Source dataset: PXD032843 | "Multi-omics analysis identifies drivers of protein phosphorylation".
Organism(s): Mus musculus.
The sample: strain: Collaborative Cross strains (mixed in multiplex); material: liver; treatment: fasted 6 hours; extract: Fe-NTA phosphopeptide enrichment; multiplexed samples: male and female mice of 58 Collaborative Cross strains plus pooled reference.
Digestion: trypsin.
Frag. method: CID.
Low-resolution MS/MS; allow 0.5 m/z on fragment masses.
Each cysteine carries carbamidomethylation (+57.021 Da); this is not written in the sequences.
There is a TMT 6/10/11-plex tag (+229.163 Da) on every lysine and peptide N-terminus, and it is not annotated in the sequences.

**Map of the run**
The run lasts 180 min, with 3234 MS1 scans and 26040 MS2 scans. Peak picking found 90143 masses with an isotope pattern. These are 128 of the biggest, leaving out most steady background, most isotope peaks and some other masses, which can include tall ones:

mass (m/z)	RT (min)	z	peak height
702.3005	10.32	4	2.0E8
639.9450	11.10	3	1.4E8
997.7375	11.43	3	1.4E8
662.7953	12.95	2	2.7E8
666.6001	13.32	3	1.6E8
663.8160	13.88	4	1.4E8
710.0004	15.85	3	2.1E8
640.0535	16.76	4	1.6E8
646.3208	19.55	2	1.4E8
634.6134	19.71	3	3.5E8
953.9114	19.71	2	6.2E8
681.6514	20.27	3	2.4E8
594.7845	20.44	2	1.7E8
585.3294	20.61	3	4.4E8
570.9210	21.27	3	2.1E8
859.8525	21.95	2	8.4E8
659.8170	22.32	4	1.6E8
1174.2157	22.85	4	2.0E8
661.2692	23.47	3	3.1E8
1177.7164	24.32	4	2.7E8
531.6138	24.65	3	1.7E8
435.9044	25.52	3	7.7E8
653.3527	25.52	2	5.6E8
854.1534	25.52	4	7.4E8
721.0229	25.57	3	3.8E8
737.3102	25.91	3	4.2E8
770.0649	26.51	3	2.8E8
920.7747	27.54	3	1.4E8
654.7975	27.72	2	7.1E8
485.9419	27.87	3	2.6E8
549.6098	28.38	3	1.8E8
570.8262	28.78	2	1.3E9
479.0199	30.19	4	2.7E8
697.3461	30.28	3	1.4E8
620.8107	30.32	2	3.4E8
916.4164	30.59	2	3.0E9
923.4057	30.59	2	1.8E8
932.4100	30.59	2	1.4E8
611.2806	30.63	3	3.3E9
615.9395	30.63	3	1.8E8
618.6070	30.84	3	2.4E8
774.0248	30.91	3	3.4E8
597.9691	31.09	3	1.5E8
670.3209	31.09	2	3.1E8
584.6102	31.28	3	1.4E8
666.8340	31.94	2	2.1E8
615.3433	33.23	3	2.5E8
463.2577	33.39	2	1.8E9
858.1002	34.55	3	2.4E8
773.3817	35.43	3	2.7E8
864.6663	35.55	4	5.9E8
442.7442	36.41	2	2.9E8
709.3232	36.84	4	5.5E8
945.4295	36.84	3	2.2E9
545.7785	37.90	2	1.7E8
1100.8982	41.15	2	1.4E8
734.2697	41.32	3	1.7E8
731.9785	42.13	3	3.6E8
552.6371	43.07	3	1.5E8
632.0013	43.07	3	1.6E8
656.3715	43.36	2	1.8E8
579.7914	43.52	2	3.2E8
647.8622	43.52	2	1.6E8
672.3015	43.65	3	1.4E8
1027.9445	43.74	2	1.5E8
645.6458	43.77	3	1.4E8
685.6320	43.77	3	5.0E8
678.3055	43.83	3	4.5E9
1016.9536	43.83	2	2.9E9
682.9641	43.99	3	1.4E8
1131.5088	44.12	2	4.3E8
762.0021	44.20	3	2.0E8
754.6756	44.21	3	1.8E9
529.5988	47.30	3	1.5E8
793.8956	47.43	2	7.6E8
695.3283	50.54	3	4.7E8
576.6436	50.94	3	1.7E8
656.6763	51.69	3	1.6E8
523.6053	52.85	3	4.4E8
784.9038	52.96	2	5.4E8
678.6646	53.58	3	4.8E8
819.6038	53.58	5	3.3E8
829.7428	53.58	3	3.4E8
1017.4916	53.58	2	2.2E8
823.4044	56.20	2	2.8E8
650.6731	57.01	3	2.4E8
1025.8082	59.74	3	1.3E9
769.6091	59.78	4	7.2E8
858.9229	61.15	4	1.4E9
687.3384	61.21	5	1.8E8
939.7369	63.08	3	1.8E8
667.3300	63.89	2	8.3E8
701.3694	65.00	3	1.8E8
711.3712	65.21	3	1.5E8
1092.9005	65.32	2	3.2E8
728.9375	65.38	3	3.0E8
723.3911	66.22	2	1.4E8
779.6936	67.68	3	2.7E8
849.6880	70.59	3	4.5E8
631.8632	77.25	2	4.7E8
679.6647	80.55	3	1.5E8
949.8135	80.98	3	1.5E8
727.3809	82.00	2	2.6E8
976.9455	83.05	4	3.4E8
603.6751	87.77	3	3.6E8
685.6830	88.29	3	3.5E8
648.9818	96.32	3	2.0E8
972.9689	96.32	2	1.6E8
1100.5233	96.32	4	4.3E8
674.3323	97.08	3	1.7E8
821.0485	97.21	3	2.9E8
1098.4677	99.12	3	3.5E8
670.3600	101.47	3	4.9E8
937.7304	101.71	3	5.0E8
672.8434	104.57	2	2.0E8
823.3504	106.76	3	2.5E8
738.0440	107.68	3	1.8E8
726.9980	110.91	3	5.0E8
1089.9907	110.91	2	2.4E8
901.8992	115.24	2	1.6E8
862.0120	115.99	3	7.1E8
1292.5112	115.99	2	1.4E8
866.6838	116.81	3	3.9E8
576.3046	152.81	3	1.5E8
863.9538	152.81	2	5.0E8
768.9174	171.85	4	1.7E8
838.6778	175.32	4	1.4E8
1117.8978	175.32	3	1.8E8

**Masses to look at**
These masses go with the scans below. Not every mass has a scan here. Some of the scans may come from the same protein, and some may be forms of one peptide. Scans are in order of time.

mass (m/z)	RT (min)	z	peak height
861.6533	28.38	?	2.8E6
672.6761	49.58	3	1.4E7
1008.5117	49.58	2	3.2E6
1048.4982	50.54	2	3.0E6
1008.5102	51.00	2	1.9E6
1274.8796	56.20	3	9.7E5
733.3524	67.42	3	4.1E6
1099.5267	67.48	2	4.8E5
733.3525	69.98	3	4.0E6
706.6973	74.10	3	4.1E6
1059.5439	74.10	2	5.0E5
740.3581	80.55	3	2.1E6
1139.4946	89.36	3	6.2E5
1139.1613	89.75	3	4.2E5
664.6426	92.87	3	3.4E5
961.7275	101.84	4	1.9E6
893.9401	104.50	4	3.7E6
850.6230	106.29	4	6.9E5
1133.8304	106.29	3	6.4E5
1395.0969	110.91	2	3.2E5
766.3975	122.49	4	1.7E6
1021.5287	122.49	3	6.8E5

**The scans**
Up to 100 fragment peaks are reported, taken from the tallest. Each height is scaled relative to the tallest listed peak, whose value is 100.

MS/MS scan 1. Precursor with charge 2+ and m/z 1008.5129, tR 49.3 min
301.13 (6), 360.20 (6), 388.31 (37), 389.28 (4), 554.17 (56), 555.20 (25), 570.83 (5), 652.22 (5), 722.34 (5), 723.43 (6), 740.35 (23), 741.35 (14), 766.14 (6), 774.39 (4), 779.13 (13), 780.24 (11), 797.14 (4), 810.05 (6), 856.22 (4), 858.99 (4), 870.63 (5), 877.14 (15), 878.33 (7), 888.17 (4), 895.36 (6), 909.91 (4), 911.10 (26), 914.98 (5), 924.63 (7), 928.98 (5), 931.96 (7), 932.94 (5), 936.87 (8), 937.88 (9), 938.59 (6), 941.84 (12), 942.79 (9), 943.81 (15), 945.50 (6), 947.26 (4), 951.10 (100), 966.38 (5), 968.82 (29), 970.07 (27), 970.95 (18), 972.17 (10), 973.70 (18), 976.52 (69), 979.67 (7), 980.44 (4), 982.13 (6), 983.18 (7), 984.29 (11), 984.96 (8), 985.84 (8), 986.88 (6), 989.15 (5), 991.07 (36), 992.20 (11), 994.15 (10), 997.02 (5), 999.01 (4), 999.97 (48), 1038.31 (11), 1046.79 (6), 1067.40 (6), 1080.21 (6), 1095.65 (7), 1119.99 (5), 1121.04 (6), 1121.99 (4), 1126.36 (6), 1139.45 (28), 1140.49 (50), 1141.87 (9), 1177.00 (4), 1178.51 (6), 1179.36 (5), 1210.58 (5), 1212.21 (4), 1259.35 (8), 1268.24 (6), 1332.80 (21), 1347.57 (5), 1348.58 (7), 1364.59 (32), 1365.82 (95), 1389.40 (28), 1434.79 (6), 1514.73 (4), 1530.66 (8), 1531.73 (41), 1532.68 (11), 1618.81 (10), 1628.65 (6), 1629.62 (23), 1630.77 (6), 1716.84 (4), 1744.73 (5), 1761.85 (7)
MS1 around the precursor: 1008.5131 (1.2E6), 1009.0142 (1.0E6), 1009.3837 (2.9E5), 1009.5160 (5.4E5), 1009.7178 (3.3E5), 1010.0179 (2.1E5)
Peak annotations: y6 740.35, y10 1139.45, y12 1364.59, y13 1531.73, y14 1628.65, b1 301.13, b2 388.31, b4 652.22, b6 877.14, y6-H2O 722.34, y6-NH3 723.43, y12-NH3 1347.57, y13-NH3 1514.73, y14-H3PO4 1530.66, b4-H3PO4 554.17, b6-H3PO4 779.13, b10-H3PO4 1178.51, b10-NH3 1259.35, b14-H3PO4 1629.62, a2 360.20, b2 13C 389.28, b4-H3PO4 13C 555.20, y6 13C 741.35, b6 13C 878.33, b10-H3PO4 13C 1179.36, y13 13C 1532.68, b14-H3PO4 13C 1630.77
Peptide call: ASPS[Phospho]PQPSSQPLQINR
Reliability: probable

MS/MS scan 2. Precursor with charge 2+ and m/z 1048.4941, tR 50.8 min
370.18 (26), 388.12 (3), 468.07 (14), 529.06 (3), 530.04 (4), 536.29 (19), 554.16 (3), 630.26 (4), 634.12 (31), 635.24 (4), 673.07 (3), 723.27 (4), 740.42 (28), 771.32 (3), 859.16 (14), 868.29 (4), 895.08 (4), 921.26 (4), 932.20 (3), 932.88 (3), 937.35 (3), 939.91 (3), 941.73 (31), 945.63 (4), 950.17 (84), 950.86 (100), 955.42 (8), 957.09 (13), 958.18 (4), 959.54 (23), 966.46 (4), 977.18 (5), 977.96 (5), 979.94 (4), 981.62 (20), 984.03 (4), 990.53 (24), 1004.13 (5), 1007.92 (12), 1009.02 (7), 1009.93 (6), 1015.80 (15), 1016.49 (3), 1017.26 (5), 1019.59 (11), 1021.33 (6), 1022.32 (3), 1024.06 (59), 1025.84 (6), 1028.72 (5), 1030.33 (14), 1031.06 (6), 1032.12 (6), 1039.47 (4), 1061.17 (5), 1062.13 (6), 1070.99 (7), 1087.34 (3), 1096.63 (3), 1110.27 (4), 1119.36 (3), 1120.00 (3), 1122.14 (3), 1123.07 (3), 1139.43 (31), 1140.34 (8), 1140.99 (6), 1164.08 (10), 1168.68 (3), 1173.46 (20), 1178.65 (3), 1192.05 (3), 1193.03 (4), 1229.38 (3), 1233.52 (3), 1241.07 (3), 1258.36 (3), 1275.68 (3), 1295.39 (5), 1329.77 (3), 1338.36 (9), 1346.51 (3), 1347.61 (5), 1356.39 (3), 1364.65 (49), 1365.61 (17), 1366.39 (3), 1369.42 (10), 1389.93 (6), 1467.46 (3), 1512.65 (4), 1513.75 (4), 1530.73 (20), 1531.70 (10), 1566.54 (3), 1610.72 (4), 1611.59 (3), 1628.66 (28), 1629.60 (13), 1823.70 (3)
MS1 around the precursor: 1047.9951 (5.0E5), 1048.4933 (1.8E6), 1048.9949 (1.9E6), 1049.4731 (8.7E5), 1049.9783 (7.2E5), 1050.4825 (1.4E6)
Relative to scan 1, this peptide measures about 79.96 Da heavier. Recurring here: that scan's y6, y10, y12 and y14. Shifted by that mass: scan 1's b2 to 468.07, b6 to 957.09.
Peak annotations: y4 530.04, y6 740.42, y7 868.29, y8 955.42, y10 1139.43, y12 1364.65, y14 1628.66, b2 468.07, b6 957.09, b10 1356.39, b12 1566.54, y6-NH3 723.27, y8-H2O 937.35, y12-H2O 1346.51, y12-NH3 1347.61, y13-H2O 1513.75, y14-H3PO4 1530.73, y14-H2O 1610.72, b2-H3PO4 370.18, b4-H3PO4 634.12, b6-H3PO4 859.16, b10-H3PO4 1258.36, b10-H2O 1338.36, b15-H3PO4 1823.70, b4-H3PO4 13C 635.24, b6 13C 958.18, y10 13C 1140.34, y12 13C 1365.61, y14 13C 1629.60
Peptide call: AS[Phospho]PS[Phospho]PQPSSQPLQINR
Reliability: confident

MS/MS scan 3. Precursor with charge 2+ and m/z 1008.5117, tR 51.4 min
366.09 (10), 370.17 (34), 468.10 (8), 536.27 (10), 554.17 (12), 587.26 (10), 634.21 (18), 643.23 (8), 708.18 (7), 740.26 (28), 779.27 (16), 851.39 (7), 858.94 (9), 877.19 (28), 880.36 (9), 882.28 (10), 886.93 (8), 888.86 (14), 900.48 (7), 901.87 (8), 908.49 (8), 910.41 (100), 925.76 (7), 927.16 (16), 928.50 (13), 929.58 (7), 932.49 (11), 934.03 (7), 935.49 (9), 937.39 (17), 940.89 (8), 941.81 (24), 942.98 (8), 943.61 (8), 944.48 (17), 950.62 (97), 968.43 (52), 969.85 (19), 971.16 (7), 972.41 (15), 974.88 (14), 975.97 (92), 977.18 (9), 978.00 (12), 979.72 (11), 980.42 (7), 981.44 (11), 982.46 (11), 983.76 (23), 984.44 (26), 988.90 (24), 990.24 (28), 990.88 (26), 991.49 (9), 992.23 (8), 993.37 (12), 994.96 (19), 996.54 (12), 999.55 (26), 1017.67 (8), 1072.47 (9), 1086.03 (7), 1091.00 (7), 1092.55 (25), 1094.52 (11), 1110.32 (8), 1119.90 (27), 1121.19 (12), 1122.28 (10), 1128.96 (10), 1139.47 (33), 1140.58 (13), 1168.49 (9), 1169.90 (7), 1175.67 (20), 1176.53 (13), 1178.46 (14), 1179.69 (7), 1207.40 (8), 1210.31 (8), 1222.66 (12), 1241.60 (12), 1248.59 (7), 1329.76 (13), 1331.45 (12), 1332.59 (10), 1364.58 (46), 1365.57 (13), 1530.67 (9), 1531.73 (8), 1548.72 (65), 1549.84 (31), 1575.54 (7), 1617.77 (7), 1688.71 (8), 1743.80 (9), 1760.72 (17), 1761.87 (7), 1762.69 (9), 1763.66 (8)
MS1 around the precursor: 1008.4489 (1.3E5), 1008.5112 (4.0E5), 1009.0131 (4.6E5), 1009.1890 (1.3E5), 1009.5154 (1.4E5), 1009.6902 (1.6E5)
Same precursor as scan 1, but 2 min later. A modification may sit on another residue here, which would move the fragments between the two sites. The peaks in common include scan 1's b6, y6, y10 and y12.
Peak annotations: y5 643.23, y6 740.26, y10 1139.47, y12 1364.58, y14 1548.72, b2 468.10, b6 877.19, y7-NH3 851.39, y8-H2O 937.39, y14-H2O 1530.67, y15-H3PO4 1617.77, b2-H3PO4 370.17, b4-H3PO4 554.17, b6-H3PO4 779.27, b10-H3PO4 1178.46, b15-H3PO4 1743.80, b4-H2O or y11++ 634.21, parent-H2O++ 999.55, y10 13C 1140.58, y12 13C 1365.57, y14 13C 1549.84
Peptide call: AS[Phospho]PSPQPSSQPLQINR
Reliability: probable

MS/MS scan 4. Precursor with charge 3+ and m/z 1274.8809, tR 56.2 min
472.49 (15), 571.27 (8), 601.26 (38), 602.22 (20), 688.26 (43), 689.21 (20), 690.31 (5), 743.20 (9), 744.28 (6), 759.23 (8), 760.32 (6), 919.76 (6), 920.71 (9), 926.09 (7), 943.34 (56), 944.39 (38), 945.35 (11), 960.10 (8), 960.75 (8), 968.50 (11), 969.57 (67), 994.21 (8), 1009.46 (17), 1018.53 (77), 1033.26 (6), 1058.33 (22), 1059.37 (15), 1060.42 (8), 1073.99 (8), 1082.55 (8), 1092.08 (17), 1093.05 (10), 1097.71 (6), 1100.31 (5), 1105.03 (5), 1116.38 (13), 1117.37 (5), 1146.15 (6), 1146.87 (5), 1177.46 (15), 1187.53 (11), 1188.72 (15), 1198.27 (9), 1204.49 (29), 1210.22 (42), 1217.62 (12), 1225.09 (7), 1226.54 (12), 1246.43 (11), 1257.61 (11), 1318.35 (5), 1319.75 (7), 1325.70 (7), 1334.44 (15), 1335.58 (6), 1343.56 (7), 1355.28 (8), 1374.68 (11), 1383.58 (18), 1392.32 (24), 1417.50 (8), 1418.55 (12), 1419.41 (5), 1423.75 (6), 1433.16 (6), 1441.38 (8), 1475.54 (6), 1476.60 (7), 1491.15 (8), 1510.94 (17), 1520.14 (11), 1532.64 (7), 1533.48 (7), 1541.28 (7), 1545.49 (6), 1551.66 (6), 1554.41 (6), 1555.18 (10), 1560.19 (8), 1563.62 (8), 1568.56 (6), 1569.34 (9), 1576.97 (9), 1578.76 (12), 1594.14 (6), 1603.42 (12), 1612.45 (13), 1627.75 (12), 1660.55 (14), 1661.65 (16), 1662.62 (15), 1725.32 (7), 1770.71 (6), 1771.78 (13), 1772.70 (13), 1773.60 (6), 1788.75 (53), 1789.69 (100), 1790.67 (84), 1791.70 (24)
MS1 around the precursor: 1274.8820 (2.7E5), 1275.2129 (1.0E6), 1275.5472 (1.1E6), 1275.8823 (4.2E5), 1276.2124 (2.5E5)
Peak annotations: y3 601.26, y4 688.26, y5 759.23, y8 1058.33, y9 1187.53, y15++ 969.57, y23++ 1418.55, b3 571.27, b5 743.20, b9 1116.38, b14 1660.55, b15 1788.75, b22++ 1318.35, b26++ 1532.64, b23-H3PO4++ 1334.44, y7 or b16++ 943.34, y11 or b12 1417.50, y3 13C 602.22, y4 13C 689.21, y8 13C 1059.37, b9 13C 1117.37, b14 13C 1661.65
Peptide call: ELVGDTGSQEGDNEQPS[Phospho]GS[Phospho]ETEEDPSASPQK
Reliability: possible
Other candidates: ELVGDTGSQEGDNEQPS[Phospho]GSET[Phospho]EEDPSASPQK, unlikely; ELVGDTGSQEGDNEQPSGS[Phospho]ET[Phospho]EEDPSASPQK, unlikely

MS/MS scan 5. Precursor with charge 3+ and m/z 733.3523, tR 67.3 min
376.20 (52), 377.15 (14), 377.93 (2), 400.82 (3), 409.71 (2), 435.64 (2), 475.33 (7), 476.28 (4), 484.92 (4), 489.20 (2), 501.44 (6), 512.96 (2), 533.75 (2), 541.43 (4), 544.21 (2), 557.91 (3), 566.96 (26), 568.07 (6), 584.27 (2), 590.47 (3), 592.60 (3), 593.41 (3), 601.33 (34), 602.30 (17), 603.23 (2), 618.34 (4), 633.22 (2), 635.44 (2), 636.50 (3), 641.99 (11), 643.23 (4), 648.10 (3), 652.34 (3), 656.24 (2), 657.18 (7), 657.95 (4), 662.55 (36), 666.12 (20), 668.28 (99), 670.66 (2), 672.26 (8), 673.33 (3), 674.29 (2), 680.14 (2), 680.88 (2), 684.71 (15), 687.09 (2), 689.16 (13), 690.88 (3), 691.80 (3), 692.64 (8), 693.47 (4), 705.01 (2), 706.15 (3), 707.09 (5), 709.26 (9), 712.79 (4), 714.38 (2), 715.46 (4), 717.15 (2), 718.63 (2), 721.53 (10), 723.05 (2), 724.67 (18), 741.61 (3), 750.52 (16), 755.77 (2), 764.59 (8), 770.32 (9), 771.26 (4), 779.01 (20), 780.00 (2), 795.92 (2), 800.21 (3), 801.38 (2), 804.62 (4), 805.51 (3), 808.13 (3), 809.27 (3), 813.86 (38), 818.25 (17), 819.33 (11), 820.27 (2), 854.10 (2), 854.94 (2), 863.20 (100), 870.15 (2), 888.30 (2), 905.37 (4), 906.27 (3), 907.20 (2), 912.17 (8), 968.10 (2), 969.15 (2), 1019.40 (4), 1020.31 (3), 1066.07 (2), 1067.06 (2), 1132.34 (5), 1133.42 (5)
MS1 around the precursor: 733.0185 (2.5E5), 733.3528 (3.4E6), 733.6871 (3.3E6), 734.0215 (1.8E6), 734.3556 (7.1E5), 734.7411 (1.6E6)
Peak annotations: y1 376.20, y2 475.33, y5 770.32, b4 618.34, b6 818.25, b7 905.37, b8 1019.40, b9++ 566.96, b12++ 750.52, b13++ 779.01, b15++ 912.17, y5-H3PO4 672.26, b11-H3PO4++ 666.12, b14-H3PO4++ 813.86, b15-H3PO4++ 863.20, y4-H3PO4 or b10-H3PO4++ 601.33, y10-H3PO4++ or y3 641.99, y1 13C 377.15, y5-H3PO4 13C 673.33, y5 13C 771.26, b6 13C 819.33, b8 13C 1020.31
Peptide call: TASESISNLS[Phospho]EAGS[Phospho]VK
Reliability: confident

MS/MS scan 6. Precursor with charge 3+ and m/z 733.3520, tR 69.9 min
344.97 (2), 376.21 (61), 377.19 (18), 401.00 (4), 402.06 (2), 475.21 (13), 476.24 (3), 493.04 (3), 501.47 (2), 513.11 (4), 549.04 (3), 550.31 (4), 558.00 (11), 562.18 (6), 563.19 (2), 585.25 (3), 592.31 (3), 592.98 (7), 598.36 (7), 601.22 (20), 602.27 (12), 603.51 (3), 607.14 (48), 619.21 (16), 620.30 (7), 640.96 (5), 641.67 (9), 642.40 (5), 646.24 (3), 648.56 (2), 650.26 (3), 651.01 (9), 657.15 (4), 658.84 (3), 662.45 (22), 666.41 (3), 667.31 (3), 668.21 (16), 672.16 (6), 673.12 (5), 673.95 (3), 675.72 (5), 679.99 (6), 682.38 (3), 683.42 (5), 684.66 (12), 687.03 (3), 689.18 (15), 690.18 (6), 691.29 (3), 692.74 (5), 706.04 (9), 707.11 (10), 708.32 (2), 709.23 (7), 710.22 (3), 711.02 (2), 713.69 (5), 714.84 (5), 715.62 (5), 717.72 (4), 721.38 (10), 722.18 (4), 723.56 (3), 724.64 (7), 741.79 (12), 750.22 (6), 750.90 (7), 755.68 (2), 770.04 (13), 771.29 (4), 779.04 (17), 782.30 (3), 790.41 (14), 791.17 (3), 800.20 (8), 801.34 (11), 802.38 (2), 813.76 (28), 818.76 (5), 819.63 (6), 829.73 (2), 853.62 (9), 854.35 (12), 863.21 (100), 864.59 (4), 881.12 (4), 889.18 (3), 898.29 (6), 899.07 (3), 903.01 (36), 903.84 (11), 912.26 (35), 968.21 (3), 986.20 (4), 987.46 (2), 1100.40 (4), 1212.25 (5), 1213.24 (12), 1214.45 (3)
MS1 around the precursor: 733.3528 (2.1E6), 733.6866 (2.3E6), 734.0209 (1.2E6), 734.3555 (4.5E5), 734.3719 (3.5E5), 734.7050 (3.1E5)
Same precursor as scan 5, but 3 min later. A modification may sit on another residue here, which would move the fragments between the two sites. Recurring here: that scan's b15++, y1 and y2.
Peak annotations: y1 376.21, y2 475.21, y3 562.18, y4 619.21, y10++ 651.01, y11++ 707.11, b6 898.29, b12++ 790.41, b15++ 912.26, y4-H2O 601.22, y6-H2O 801.34, b11-H3PO4++ 706.04, b13-H3PO4++ 770.04, b14-H3PO4++ 813.76, b15-H3PO4++ 863.21, b15-H2O++ 903.01, b9-H3PO4++ or y9-H3PO4++ 558.00, y9++ or b9++ 607.14, y10-H2O++ or b10-H3PO4++ 641.67, y12-H2O++ or b12-H3PO4++ 741.79, y1 13C 377.19, y2 13C 476.24, y3 13C 563.19, y4 13C 620.30
Peptide call: TAS[Phospho]ESISNLS[Phospho]EAGSVK
Reliability: possible
Other candidates: TASES[Phospho]ISNLS[Phospho]EAGSVK, unlikely; T[Phospho]ASESISNLS[Phospho]EAGSVK, unlikely

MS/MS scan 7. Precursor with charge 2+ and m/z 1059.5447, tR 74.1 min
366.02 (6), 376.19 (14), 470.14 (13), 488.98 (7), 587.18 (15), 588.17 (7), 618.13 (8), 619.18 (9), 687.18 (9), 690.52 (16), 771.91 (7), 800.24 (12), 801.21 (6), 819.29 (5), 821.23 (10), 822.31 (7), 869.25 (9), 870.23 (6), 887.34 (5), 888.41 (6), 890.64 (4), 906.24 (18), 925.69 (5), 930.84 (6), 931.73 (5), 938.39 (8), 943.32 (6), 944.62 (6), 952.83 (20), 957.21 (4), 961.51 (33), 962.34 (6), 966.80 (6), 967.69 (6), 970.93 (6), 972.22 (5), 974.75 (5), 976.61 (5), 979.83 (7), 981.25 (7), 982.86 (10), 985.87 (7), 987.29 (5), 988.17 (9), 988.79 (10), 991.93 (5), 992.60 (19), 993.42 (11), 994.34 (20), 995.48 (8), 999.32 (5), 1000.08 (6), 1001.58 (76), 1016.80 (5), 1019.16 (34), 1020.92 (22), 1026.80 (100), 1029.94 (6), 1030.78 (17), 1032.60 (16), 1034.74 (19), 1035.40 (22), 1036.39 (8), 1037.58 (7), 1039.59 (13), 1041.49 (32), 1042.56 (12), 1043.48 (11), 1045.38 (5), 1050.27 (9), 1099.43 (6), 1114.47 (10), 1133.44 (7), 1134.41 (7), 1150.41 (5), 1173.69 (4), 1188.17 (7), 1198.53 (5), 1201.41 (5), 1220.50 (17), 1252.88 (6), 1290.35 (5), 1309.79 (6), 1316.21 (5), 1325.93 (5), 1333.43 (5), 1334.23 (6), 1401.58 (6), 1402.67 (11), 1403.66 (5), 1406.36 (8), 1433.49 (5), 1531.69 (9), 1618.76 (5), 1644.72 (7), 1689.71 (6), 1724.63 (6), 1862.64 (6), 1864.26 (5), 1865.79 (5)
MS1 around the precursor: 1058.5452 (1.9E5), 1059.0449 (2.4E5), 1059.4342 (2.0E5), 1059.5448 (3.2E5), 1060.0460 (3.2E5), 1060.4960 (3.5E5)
Against scan 5, the neutral mass is about 79.96 Da lighter. The peaks in common include that scan's b4 and y1. Moved by the same mass: that scan's y5 to 690.52.
Peak annotations: y1 376.19, y4 619.18, y5 690.52, y6 819.29, y7 906.24, y8 1019.16, y9 1133.44, y10 1220.50, b3 488.98, b4 618.13, b8 1099.43, y7-H2O 888.41, y12-H3PO4 1402.67, y13-H3PO4 1531.69, y14-H3PO4 1618.76, y15-H3PO4 1689.71, b5-H3PO4 687.18, b6-H3PO4 800.24, b7-H3PO4 887.34, b9-H3PO4 1114.47, b10-H3PO4 1201.41, b12-H3PO4 1401.58, b15-H3PO4 1644.72, b15-H2O 1724.63, a7 957.21, parent-H2O++ 1050.27, b6-H3PO4 13C 801.21, y12-H3PO4 13C 1403.66
Peptide call: TASES[Phospho]ISNLSEAGSVK
Reliability: probable
Other candidates: TASESIS[Phospho]NLSEAGSVK, unlikely; TAS[Phospho]ESISNLSEAGSVK, unlikely

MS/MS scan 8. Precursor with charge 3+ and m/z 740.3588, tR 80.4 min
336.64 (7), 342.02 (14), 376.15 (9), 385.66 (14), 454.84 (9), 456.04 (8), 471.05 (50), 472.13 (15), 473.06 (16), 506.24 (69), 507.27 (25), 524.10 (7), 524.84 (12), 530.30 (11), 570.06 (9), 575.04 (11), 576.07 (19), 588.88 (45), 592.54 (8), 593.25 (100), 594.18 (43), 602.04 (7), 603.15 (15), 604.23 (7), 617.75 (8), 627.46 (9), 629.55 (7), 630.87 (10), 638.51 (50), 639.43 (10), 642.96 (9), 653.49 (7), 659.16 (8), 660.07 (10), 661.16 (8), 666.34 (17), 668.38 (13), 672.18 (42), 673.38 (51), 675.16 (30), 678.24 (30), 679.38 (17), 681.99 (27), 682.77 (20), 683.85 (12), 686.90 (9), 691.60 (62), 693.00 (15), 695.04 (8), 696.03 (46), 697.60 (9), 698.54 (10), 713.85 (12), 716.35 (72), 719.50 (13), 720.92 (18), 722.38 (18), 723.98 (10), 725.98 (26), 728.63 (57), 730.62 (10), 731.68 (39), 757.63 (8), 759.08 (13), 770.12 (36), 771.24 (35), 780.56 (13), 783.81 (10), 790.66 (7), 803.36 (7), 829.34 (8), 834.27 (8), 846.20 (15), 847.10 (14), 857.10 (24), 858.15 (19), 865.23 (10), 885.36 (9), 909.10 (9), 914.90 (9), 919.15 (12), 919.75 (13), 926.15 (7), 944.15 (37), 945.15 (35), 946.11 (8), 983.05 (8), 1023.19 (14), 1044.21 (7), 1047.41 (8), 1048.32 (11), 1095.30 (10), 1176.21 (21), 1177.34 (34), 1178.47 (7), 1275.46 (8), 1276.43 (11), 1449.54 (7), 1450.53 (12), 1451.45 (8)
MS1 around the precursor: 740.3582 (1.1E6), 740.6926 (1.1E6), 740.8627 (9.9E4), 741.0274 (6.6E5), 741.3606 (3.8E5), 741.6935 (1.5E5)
Peak annotations: y4 506.24, y6 770.12, y7 857.10, y8 944.15, y13++ 757.63, b3 593.25, b5 803.36, b7 1047.41, b7++ 524.10, b8++ 588.88, b9 1275.46, b9++ 638.51, b10++ 681.99, b11 1449.54, b16++ 1023.19, y6-H3PO4 672.18, y6-H3PO4++ 336.64, y7-H3PO4 759.08, y8-H2O 926.15, y11-H3PO4++ 602.04, b11-H2O++ 716.35, y5-H3PO4 or b3-H2O 575.04, y8-H3PO4 or y15-H3PO4++ 846.20, y4 13C 507.27, b3 13C 594.18
Peptide call: ISYIPDEEVSSPS[Phospho]PPHR
Reliability: confident

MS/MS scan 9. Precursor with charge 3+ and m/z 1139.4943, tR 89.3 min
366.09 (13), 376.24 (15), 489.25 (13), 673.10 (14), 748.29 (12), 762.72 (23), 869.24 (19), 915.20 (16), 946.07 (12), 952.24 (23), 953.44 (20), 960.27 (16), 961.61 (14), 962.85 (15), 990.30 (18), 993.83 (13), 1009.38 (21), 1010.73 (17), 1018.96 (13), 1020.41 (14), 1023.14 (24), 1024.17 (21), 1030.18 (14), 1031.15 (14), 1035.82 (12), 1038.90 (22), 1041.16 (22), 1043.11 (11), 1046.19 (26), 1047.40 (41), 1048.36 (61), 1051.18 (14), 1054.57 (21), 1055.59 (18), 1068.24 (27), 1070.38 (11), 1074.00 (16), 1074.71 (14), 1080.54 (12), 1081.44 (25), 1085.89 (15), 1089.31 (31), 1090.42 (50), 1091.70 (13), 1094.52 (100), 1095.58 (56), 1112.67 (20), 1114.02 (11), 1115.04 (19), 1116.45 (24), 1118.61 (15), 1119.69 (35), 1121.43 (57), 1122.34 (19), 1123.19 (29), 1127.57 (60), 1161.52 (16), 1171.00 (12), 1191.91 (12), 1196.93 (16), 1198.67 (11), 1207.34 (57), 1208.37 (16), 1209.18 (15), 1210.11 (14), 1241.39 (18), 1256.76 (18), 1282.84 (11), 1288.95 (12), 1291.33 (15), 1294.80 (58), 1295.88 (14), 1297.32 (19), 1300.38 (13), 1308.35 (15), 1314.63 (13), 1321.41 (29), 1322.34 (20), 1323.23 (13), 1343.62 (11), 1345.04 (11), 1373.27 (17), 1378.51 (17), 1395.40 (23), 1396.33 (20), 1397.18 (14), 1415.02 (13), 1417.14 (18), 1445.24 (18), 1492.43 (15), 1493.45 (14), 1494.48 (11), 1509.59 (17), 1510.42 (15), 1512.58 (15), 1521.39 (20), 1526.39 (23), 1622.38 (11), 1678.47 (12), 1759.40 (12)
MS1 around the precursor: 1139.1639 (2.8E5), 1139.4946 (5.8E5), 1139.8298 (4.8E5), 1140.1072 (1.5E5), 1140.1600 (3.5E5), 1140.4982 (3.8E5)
Peak annotations: y1 376.24, y4 748.29, y6 1030.18, y8 1308.35, y9 1395.40, y10 1509.59, y11 1622.38, y16++ 1048.36, y18++ 1161.52, y19++ 1196.93, b6 952.24, b7 1023.14, b8 1094.52, b9 1207.34, b10 1321.41, b11 1378.51, b14 1678.47, b18++ 1054.57, y8-NH3 or y22-H3PO4++ 1291.33, y9-H3PO4 or y21++ 1297.32, b12 or y10-NH3 1492.43, b8 13C 1095.58, b9 13C 1208.37, b10 13C 1322.34, y9 13C 1396.33, y10 13C 1510.42
Peptide call: VEM[Oxidation]MSEAALNGNGEDLNSYDS[Phospho]DDQEK at M+1
Reliability: probable

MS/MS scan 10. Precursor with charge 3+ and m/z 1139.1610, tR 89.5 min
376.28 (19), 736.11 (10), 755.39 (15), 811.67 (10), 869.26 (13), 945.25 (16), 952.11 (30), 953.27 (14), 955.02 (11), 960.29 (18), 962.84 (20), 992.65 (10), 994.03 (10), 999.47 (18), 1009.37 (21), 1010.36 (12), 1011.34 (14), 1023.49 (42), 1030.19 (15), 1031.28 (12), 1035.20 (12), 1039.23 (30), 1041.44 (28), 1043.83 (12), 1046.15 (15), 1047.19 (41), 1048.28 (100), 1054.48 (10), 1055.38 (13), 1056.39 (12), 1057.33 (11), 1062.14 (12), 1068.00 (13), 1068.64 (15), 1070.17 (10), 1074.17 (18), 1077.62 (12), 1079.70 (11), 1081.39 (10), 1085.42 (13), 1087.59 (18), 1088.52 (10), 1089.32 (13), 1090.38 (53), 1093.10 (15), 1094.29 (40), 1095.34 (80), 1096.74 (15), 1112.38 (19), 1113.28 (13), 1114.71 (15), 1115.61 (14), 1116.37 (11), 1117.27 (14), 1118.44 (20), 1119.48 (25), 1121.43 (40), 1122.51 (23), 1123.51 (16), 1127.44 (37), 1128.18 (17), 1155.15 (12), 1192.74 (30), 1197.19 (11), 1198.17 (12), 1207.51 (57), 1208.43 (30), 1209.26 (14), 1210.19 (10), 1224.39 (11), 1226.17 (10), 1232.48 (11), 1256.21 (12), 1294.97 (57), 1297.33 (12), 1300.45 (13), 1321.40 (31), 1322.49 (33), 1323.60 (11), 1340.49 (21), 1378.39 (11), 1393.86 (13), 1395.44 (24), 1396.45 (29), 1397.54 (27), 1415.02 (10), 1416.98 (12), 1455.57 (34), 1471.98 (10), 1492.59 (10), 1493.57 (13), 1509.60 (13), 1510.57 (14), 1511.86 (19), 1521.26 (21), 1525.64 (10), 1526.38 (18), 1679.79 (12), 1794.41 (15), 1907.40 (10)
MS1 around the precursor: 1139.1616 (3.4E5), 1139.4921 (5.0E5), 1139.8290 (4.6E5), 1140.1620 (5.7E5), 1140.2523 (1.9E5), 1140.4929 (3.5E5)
Peak annotations: y1 376.28, y6 1030.19, y9 1395.44, y10 1509.60, y10++ 755.39, y11++ 811.67, y12++ 869.26, y16++ 1048.28, y19++ 1197.19, y20++ 1232.48, y22++ 1340.49, b4 736.11, b6 952.11, b7 1023.49, b8 1094.29, b9 1207.51, b10 1321.40, b12 1492.59, b18++ 1054.48, y18-H3PO4++ 1112.38, y9-H3PO4 or y21++ 1297.33, b11 or y9-NH3 1378.39, b6 13C 953.27, y6 13C 1031.28, b9 13C 1208.43, y10 13C 1510.57
Peptide call: VEM[Oxidation]MSEAALNGNGEDLNSYDS[Phospho]DDQEK
Reliability: confident

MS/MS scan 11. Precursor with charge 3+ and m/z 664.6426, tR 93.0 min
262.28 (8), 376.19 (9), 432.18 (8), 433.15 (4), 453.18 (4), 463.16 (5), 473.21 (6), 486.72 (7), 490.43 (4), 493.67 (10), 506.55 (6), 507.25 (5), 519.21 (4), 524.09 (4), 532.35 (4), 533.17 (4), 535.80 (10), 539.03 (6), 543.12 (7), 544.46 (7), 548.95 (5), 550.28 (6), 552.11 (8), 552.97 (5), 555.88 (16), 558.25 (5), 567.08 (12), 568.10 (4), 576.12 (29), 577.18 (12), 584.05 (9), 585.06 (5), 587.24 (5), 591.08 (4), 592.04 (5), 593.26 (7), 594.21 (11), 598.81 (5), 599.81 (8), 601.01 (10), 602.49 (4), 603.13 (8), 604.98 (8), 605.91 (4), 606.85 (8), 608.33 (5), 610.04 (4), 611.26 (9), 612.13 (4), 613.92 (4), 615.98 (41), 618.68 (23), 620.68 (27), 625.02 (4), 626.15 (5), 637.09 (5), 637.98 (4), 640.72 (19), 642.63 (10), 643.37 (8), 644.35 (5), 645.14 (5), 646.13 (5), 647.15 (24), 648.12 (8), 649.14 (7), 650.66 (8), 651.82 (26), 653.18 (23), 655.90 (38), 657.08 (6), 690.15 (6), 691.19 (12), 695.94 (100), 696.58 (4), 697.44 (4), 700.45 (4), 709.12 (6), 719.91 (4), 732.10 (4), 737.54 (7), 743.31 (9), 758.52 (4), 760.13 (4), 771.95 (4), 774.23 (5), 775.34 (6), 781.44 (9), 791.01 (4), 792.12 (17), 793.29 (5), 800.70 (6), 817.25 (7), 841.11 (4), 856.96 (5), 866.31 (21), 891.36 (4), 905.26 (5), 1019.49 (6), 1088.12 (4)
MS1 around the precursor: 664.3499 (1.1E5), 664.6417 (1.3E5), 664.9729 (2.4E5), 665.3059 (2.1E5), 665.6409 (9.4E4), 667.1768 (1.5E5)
Peak annotations: y2 262.28, y4 432.18, y5 519.21, y6 576.12, y11++ 615.98, b9++ 651.82, b14++ 866.31, b5-H2O 743.31, b9-H3PO4++ 603.13, y6 13C 577.18
Peptide call: EAISMS[Phospho]CITNGSGISR
Reliability: possible
Other candidates: EAIS[Phospho]MSCITNGSGISR, unlikely

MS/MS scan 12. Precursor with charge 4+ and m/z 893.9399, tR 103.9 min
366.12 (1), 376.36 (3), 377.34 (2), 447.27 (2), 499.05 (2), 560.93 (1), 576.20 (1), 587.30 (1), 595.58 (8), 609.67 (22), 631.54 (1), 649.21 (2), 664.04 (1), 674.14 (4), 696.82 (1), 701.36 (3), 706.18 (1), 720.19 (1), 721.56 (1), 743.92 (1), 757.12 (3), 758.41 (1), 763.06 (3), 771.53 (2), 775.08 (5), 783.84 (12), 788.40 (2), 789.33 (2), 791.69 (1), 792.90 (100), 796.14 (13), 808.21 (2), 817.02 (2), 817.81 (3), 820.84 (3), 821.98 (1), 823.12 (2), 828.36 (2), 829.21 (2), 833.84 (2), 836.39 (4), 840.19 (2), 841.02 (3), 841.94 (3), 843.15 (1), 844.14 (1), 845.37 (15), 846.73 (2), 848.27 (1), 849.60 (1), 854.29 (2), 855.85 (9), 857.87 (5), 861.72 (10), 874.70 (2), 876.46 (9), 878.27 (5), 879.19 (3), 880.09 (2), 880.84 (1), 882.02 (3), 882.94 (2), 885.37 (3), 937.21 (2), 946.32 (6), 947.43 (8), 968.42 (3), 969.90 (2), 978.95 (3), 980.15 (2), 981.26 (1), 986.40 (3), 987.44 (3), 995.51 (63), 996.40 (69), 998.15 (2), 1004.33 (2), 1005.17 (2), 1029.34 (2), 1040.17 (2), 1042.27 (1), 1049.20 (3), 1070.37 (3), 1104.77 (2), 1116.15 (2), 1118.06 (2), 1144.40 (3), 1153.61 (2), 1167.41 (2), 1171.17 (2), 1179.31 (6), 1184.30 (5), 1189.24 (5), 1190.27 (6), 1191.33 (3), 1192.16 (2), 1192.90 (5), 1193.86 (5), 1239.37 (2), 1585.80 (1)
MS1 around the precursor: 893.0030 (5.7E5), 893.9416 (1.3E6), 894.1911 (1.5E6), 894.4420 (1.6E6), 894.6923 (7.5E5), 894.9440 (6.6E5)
Peak annotations: y8 878.27, y24+++ 861.72, y28+++ 996.40, b10++ 609.67, b12++ 701.36, b17++ 995.51, y24-H2O+++ 855.85, b14-H3PO4++ or y15++ 792.90, y8 13C 879.19
Peptide call: TPASSSETARPSNS[Phospho]PPLPPSLPLTGTAEEESR
Reliability: likely
Other candidates: TPAS[Phospho]SSETARPSNSPPLPPSLPLTGTAEEESR, unlikely; T[Phospho]PASSSETARPSNSPPLPPSLPLTGTAEEESR, unlikely

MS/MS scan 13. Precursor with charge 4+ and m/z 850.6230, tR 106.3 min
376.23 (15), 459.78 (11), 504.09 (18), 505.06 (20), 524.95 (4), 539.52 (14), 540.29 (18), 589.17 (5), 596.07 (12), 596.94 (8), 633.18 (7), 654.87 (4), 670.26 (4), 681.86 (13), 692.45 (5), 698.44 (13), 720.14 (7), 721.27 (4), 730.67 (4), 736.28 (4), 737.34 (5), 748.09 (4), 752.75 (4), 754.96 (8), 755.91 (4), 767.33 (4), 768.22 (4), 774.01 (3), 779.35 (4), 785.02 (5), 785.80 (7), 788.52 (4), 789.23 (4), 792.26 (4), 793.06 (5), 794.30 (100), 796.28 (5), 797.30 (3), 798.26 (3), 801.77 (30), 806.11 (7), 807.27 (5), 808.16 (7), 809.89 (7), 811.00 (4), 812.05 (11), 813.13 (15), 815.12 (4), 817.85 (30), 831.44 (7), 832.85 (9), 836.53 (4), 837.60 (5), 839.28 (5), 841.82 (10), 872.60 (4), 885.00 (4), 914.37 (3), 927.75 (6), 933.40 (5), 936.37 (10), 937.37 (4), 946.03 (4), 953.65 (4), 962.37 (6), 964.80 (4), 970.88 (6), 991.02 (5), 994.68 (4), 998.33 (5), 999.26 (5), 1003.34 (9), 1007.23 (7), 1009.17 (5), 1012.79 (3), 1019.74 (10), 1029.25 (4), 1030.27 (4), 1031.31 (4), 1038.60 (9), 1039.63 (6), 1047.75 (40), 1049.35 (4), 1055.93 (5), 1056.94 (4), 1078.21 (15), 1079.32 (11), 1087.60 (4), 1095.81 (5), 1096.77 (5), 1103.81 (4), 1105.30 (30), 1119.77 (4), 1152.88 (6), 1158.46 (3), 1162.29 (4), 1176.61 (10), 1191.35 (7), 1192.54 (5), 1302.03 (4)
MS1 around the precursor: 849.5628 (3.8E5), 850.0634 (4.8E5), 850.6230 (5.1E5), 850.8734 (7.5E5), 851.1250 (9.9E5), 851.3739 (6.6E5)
Compared with scan 10, the neutral mass is about 16.00 Da lighter. Shared peaks include scan 10's y1 and y11++. Moved by the same mass: scan 10's b4 to 720.14, b6 to 936.37, b7 to 1007.23, b8 to 1078.21, b9 to 1191.35.
Peak annotations: y1 376.23, y2 505.06, y3 633.18, y9++ 698.44, y11++ 812.05, y15++ 1019.74, y16++ 1047.75, y17++ 1105.30, b3 589.17, b4 720.14, b6 936.37, b7 1007.23, b8 1078.21, b9 1191.35, b11++ 681.86, b17++ 1003.34, b20-H2O++ 1176.61, b4 13C 721.27, b6 13C 937.37, b8 13C 1079.32, b9 13C 1192.54
Peptide call: VEMMSEAALNGNGEDLNSYDS[Phospho]DDQEK
Reliability: likely
Other candidates: VEMMSEAALNGNGEDLNS[Phospho]YDSDDQEK, unlikely; VEMMSEAALNGNGEDLNSY[Phospho]DSDDQEK, unlikely

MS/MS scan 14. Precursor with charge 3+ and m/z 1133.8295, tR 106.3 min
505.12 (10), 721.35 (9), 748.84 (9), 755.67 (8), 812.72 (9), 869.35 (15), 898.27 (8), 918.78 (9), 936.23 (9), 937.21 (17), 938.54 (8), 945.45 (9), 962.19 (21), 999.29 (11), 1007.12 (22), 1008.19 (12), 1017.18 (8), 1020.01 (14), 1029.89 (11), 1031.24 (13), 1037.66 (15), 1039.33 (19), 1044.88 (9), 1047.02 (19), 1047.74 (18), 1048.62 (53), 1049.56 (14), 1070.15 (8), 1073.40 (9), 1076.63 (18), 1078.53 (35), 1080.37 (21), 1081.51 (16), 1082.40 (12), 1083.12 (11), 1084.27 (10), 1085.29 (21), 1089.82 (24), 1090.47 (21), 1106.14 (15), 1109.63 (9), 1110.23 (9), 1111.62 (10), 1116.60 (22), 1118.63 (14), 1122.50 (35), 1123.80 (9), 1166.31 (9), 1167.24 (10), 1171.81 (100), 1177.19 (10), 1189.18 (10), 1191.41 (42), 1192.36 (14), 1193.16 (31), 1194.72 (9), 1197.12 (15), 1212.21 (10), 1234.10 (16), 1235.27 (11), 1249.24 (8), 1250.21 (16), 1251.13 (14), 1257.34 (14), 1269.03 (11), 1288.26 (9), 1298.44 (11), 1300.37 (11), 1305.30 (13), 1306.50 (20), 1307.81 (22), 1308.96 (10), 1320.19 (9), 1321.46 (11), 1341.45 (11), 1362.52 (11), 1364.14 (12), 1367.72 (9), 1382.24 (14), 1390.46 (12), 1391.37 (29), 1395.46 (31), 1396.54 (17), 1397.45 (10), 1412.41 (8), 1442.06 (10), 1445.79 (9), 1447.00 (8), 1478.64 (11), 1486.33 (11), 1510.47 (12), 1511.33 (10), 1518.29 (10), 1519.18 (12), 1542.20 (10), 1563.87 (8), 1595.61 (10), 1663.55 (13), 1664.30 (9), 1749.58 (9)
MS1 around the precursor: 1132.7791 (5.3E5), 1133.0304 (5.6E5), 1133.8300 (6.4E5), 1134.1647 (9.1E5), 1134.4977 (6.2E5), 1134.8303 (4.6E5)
Peak annotations: y2 505.12, y9 1395.46, y14++ 962.19, y16++ 1047.74, y19++ 1197.12, b6 936.23, b8 1078.53, b9 1191.41, b11 1362.52, b21++ 1269.03, b18-H3PO4++ 1037.66, b9 13C 1192.36, y9 13C 1396.54
Peptide call: VEMMSEAALNGNGEDLNS[Phospho]YDSDDQEK
Reliability: possible
Other candidates: VEMMSEAALNGNGEDLNSYDS[Phospho]DDQEK, possible; VEMMSEAALNGNGEDLNSY[Phospho]DSDDQEK, unlikely

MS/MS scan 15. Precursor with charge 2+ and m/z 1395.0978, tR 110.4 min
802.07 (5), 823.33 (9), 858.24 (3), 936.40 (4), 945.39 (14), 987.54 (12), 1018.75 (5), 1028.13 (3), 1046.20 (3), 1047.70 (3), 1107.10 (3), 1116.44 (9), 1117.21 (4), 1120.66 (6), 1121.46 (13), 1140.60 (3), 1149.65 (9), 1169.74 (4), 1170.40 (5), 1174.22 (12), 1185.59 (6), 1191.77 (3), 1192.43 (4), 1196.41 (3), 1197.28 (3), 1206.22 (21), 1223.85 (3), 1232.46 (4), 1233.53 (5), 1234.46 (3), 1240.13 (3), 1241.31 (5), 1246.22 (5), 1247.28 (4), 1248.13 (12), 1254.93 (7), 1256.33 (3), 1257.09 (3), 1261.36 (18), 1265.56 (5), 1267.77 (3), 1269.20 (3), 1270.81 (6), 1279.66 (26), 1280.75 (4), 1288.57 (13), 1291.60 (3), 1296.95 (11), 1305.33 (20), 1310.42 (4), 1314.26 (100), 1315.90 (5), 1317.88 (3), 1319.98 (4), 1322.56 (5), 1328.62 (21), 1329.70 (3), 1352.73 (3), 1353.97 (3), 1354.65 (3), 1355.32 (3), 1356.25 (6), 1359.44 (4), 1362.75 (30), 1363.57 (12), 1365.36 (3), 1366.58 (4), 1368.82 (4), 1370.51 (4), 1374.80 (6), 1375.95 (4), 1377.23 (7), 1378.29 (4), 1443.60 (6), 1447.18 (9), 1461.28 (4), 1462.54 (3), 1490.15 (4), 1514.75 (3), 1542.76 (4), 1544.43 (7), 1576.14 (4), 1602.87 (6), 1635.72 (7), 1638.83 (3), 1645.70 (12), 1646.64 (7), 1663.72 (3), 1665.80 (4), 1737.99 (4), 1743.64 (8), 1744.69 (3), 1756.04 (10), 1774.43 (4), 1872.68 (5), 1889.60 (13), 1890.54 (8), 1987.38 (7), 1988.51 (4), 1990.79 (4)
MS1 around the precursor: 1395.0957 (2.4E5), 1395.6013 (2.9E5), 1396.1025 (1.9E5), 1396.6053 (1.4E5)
Peak annotations: y7 802.07, y9 1046.20, y11 1248.13, b4 858.24, b5 987.54, b6 1116.44, b11 1743.64, b12 1872.68, b19++ 1328.62, y12-H2O 1359.44, b7-H3PO4 1185.59, b7-H2O 1265.56, b8-H3PO4 1314.26, b9-H3PO4 1443.60, b11-H3PO4 1645.70, b11-H3PO4++ 823.33, b13-H3PO4 1889.60, b13-H3PO4++ 945.39, b17-H3PO4++ 1149.65, b18-H3PO4++ 1206.22, b19-H3PO4++ 1279.66, b11-H3PO4 13C 1646.64, b11 13C 1744.69, b13-H3PO4 13C 1890.54
Peptide call: AEAKEES[Phospho]EESDEDM[Oxidation]GFGLFD
Reliability: probable
Other candidates: AEAKEESEES[Phospho]DEDM[Oxidation]GFGLFD, unlikely

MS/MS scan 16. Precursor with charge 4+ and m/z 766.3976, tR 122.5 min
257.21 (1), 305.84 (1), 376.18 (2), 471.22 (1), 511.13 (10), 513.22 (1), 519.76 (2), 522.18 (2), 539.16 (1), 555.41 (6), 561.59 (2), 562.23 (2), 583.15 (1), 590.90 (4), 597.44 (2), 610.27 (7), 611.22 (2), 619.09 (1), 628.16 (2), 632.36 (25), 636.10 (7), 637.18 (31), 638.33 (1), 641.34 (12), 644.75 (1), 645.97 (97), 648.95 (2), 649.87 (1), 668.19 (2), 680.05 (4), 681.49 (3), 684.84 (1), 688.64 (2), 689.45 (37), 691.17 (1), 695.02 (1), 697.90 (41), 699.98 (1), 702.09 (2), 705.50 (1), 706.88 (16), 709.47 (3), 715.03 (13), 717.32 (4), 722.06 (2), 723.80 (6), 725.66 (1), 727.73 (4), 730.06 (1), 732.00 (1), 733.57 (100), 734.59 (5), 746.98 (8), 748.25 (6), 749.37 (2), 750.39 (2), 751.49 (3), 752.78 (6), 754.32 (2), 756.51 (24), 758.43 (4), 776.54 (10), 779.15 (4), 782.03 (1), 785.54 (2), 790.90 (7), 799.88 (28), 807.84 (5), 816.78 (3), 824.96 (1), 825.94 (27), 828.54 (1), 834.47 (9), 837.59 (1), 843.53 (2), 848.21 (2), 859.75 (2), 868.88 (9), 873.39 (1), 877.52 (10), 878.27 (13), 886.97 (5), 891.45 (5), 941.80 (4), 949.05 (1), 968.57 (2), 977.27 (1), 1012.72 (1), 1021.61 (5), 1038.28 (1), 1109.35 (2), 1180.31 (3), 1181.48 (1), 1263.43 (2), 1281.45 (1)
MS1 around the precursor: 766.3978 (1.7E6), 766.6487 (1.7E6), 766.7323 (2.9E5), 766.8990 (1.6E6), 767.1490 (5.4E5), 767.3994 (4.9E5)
Peak annotations: y1 376.18, y3 610.27, y10++ 645.97, y11++ 689.45, y13++ 776.54, y14++ 825.94, y15++ 891.45, b11++ 641.34, b12++ 706.88, b13++ 756.51, b15++ 843.53, b5-H3PO4 681.49, b14-H2O++ 790.90, b15-H2O++ 834.47, b14++ or y22+++ 799.88, y3 13C 611.22
Peptide call: TAS[Phospho]PLSTAAATMVSSSPATPSNIPHK
Reliability: probable
Other candidates: T[Phospho]ASPLSTAAATMVSSSPATPSNIPHK, unlikely

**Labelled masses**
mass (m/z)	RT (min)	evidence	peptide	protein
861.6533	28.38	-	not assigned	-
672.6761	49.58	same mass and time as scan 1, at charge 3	ASPS[Phospho]PQPSSQPLQINR	Eml4
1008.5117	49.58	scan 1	ASPS[Phospho]PQPSSQPLQINR	Eml4
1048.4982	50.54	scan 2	AS[Phospho]PS[Phospho]PQPSSQPLQINR	Eml4
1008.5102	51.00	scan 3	AS[Phospho]PSPQPSSQPLQINR	Eml4
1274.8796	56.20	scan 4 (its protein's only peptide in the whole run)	ELVGDTGSQEGDNEQPS[Phospho]GS[Phospho]ETEEDPSASPQK (site uncertain)	Smim13 (rests on one peptide)
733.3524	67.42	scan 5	TASESISNLS[Phospho]EAGS[Phospho]VK	Clip1
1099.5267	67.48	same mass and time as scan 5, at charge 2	TASESISNLS[Phospho]EAGS[Phospho]VK	Clip1
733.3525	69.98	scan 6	TAS[Phospho]ESISNLS[Phospho]EAGSVK (site uncertain)	Clip1
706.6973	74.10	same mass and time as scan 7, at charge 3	TASES[Phospho]ISNLSEAGSVK (site uncertain)	Clip1
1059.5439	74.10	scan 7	TASES[Phospho]ISNLSEAGSVK (site uncertain)	Clip1
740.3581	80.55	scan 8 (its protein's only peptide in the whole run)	ISYIPDEEVSSPS[Phospho]PPHR	Igf2bp2 (rests on one peptide)
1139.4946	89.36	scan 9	VEM[Oxidation]MSEAALNGNGEDLNSYDS[Phospho]DDQEK at M+1	Clip1
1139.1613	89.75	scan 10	VEM[Oxidation]MSEAALNGNGEDLNSYDS[Phospho]DDQEK	Clip1
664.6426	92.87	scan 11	EAISMS[Phospho]CITNGSGISR (site uncertain)	Eml4
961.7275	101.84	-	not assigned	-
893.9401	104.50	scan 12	TPASSSETARPSNS[Phospho]PPLPPSLPLTGTAEEESR (site uncertain)	Eml4
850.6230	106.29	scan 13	VEMMSEAALNGNGEDLNSYDS[Phospho]DDQEK (site uncertain)	Clip1
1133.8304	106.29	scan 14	VEMMSEAALNGNGEDLNS[Phospho]YDSDDQEK (site uncertain)	Clip1
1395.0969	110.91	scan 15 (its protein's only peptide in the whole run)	AEAKEES[Phospho]EESDEDM[Oxidation]GFGLFD (site uncertain)	Rplp0 (rests on one peptide)
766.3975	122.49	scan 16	TAS[Phospho]PLSTAAATMVSSSPATPSNIPHK (site uncertain)	Clip1
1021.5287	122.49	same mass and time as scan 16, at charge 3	TAS[Phospho]PLSTAAATMVSSSPATPSNIPHK (site uncertain)	Clip1

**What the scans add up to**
- Scans 1, 2, 3, 11 and 12: 3 peptides of Echinoderm microtubule-associated protein-like 4 (Eml4, Q3UMY5). These scans cover residues 76-91, 143-158 and 895-926 of its 988 residues.
- Scans 5, 6, 7, 9, 10, 13, 14 and 16: 3 peptides of CAP-Gly domain-containing linker protein 1 (Clip1, Q922J3). These scans cover residues 144-169, 190-205 and 1297-1322 of its 1391 residues.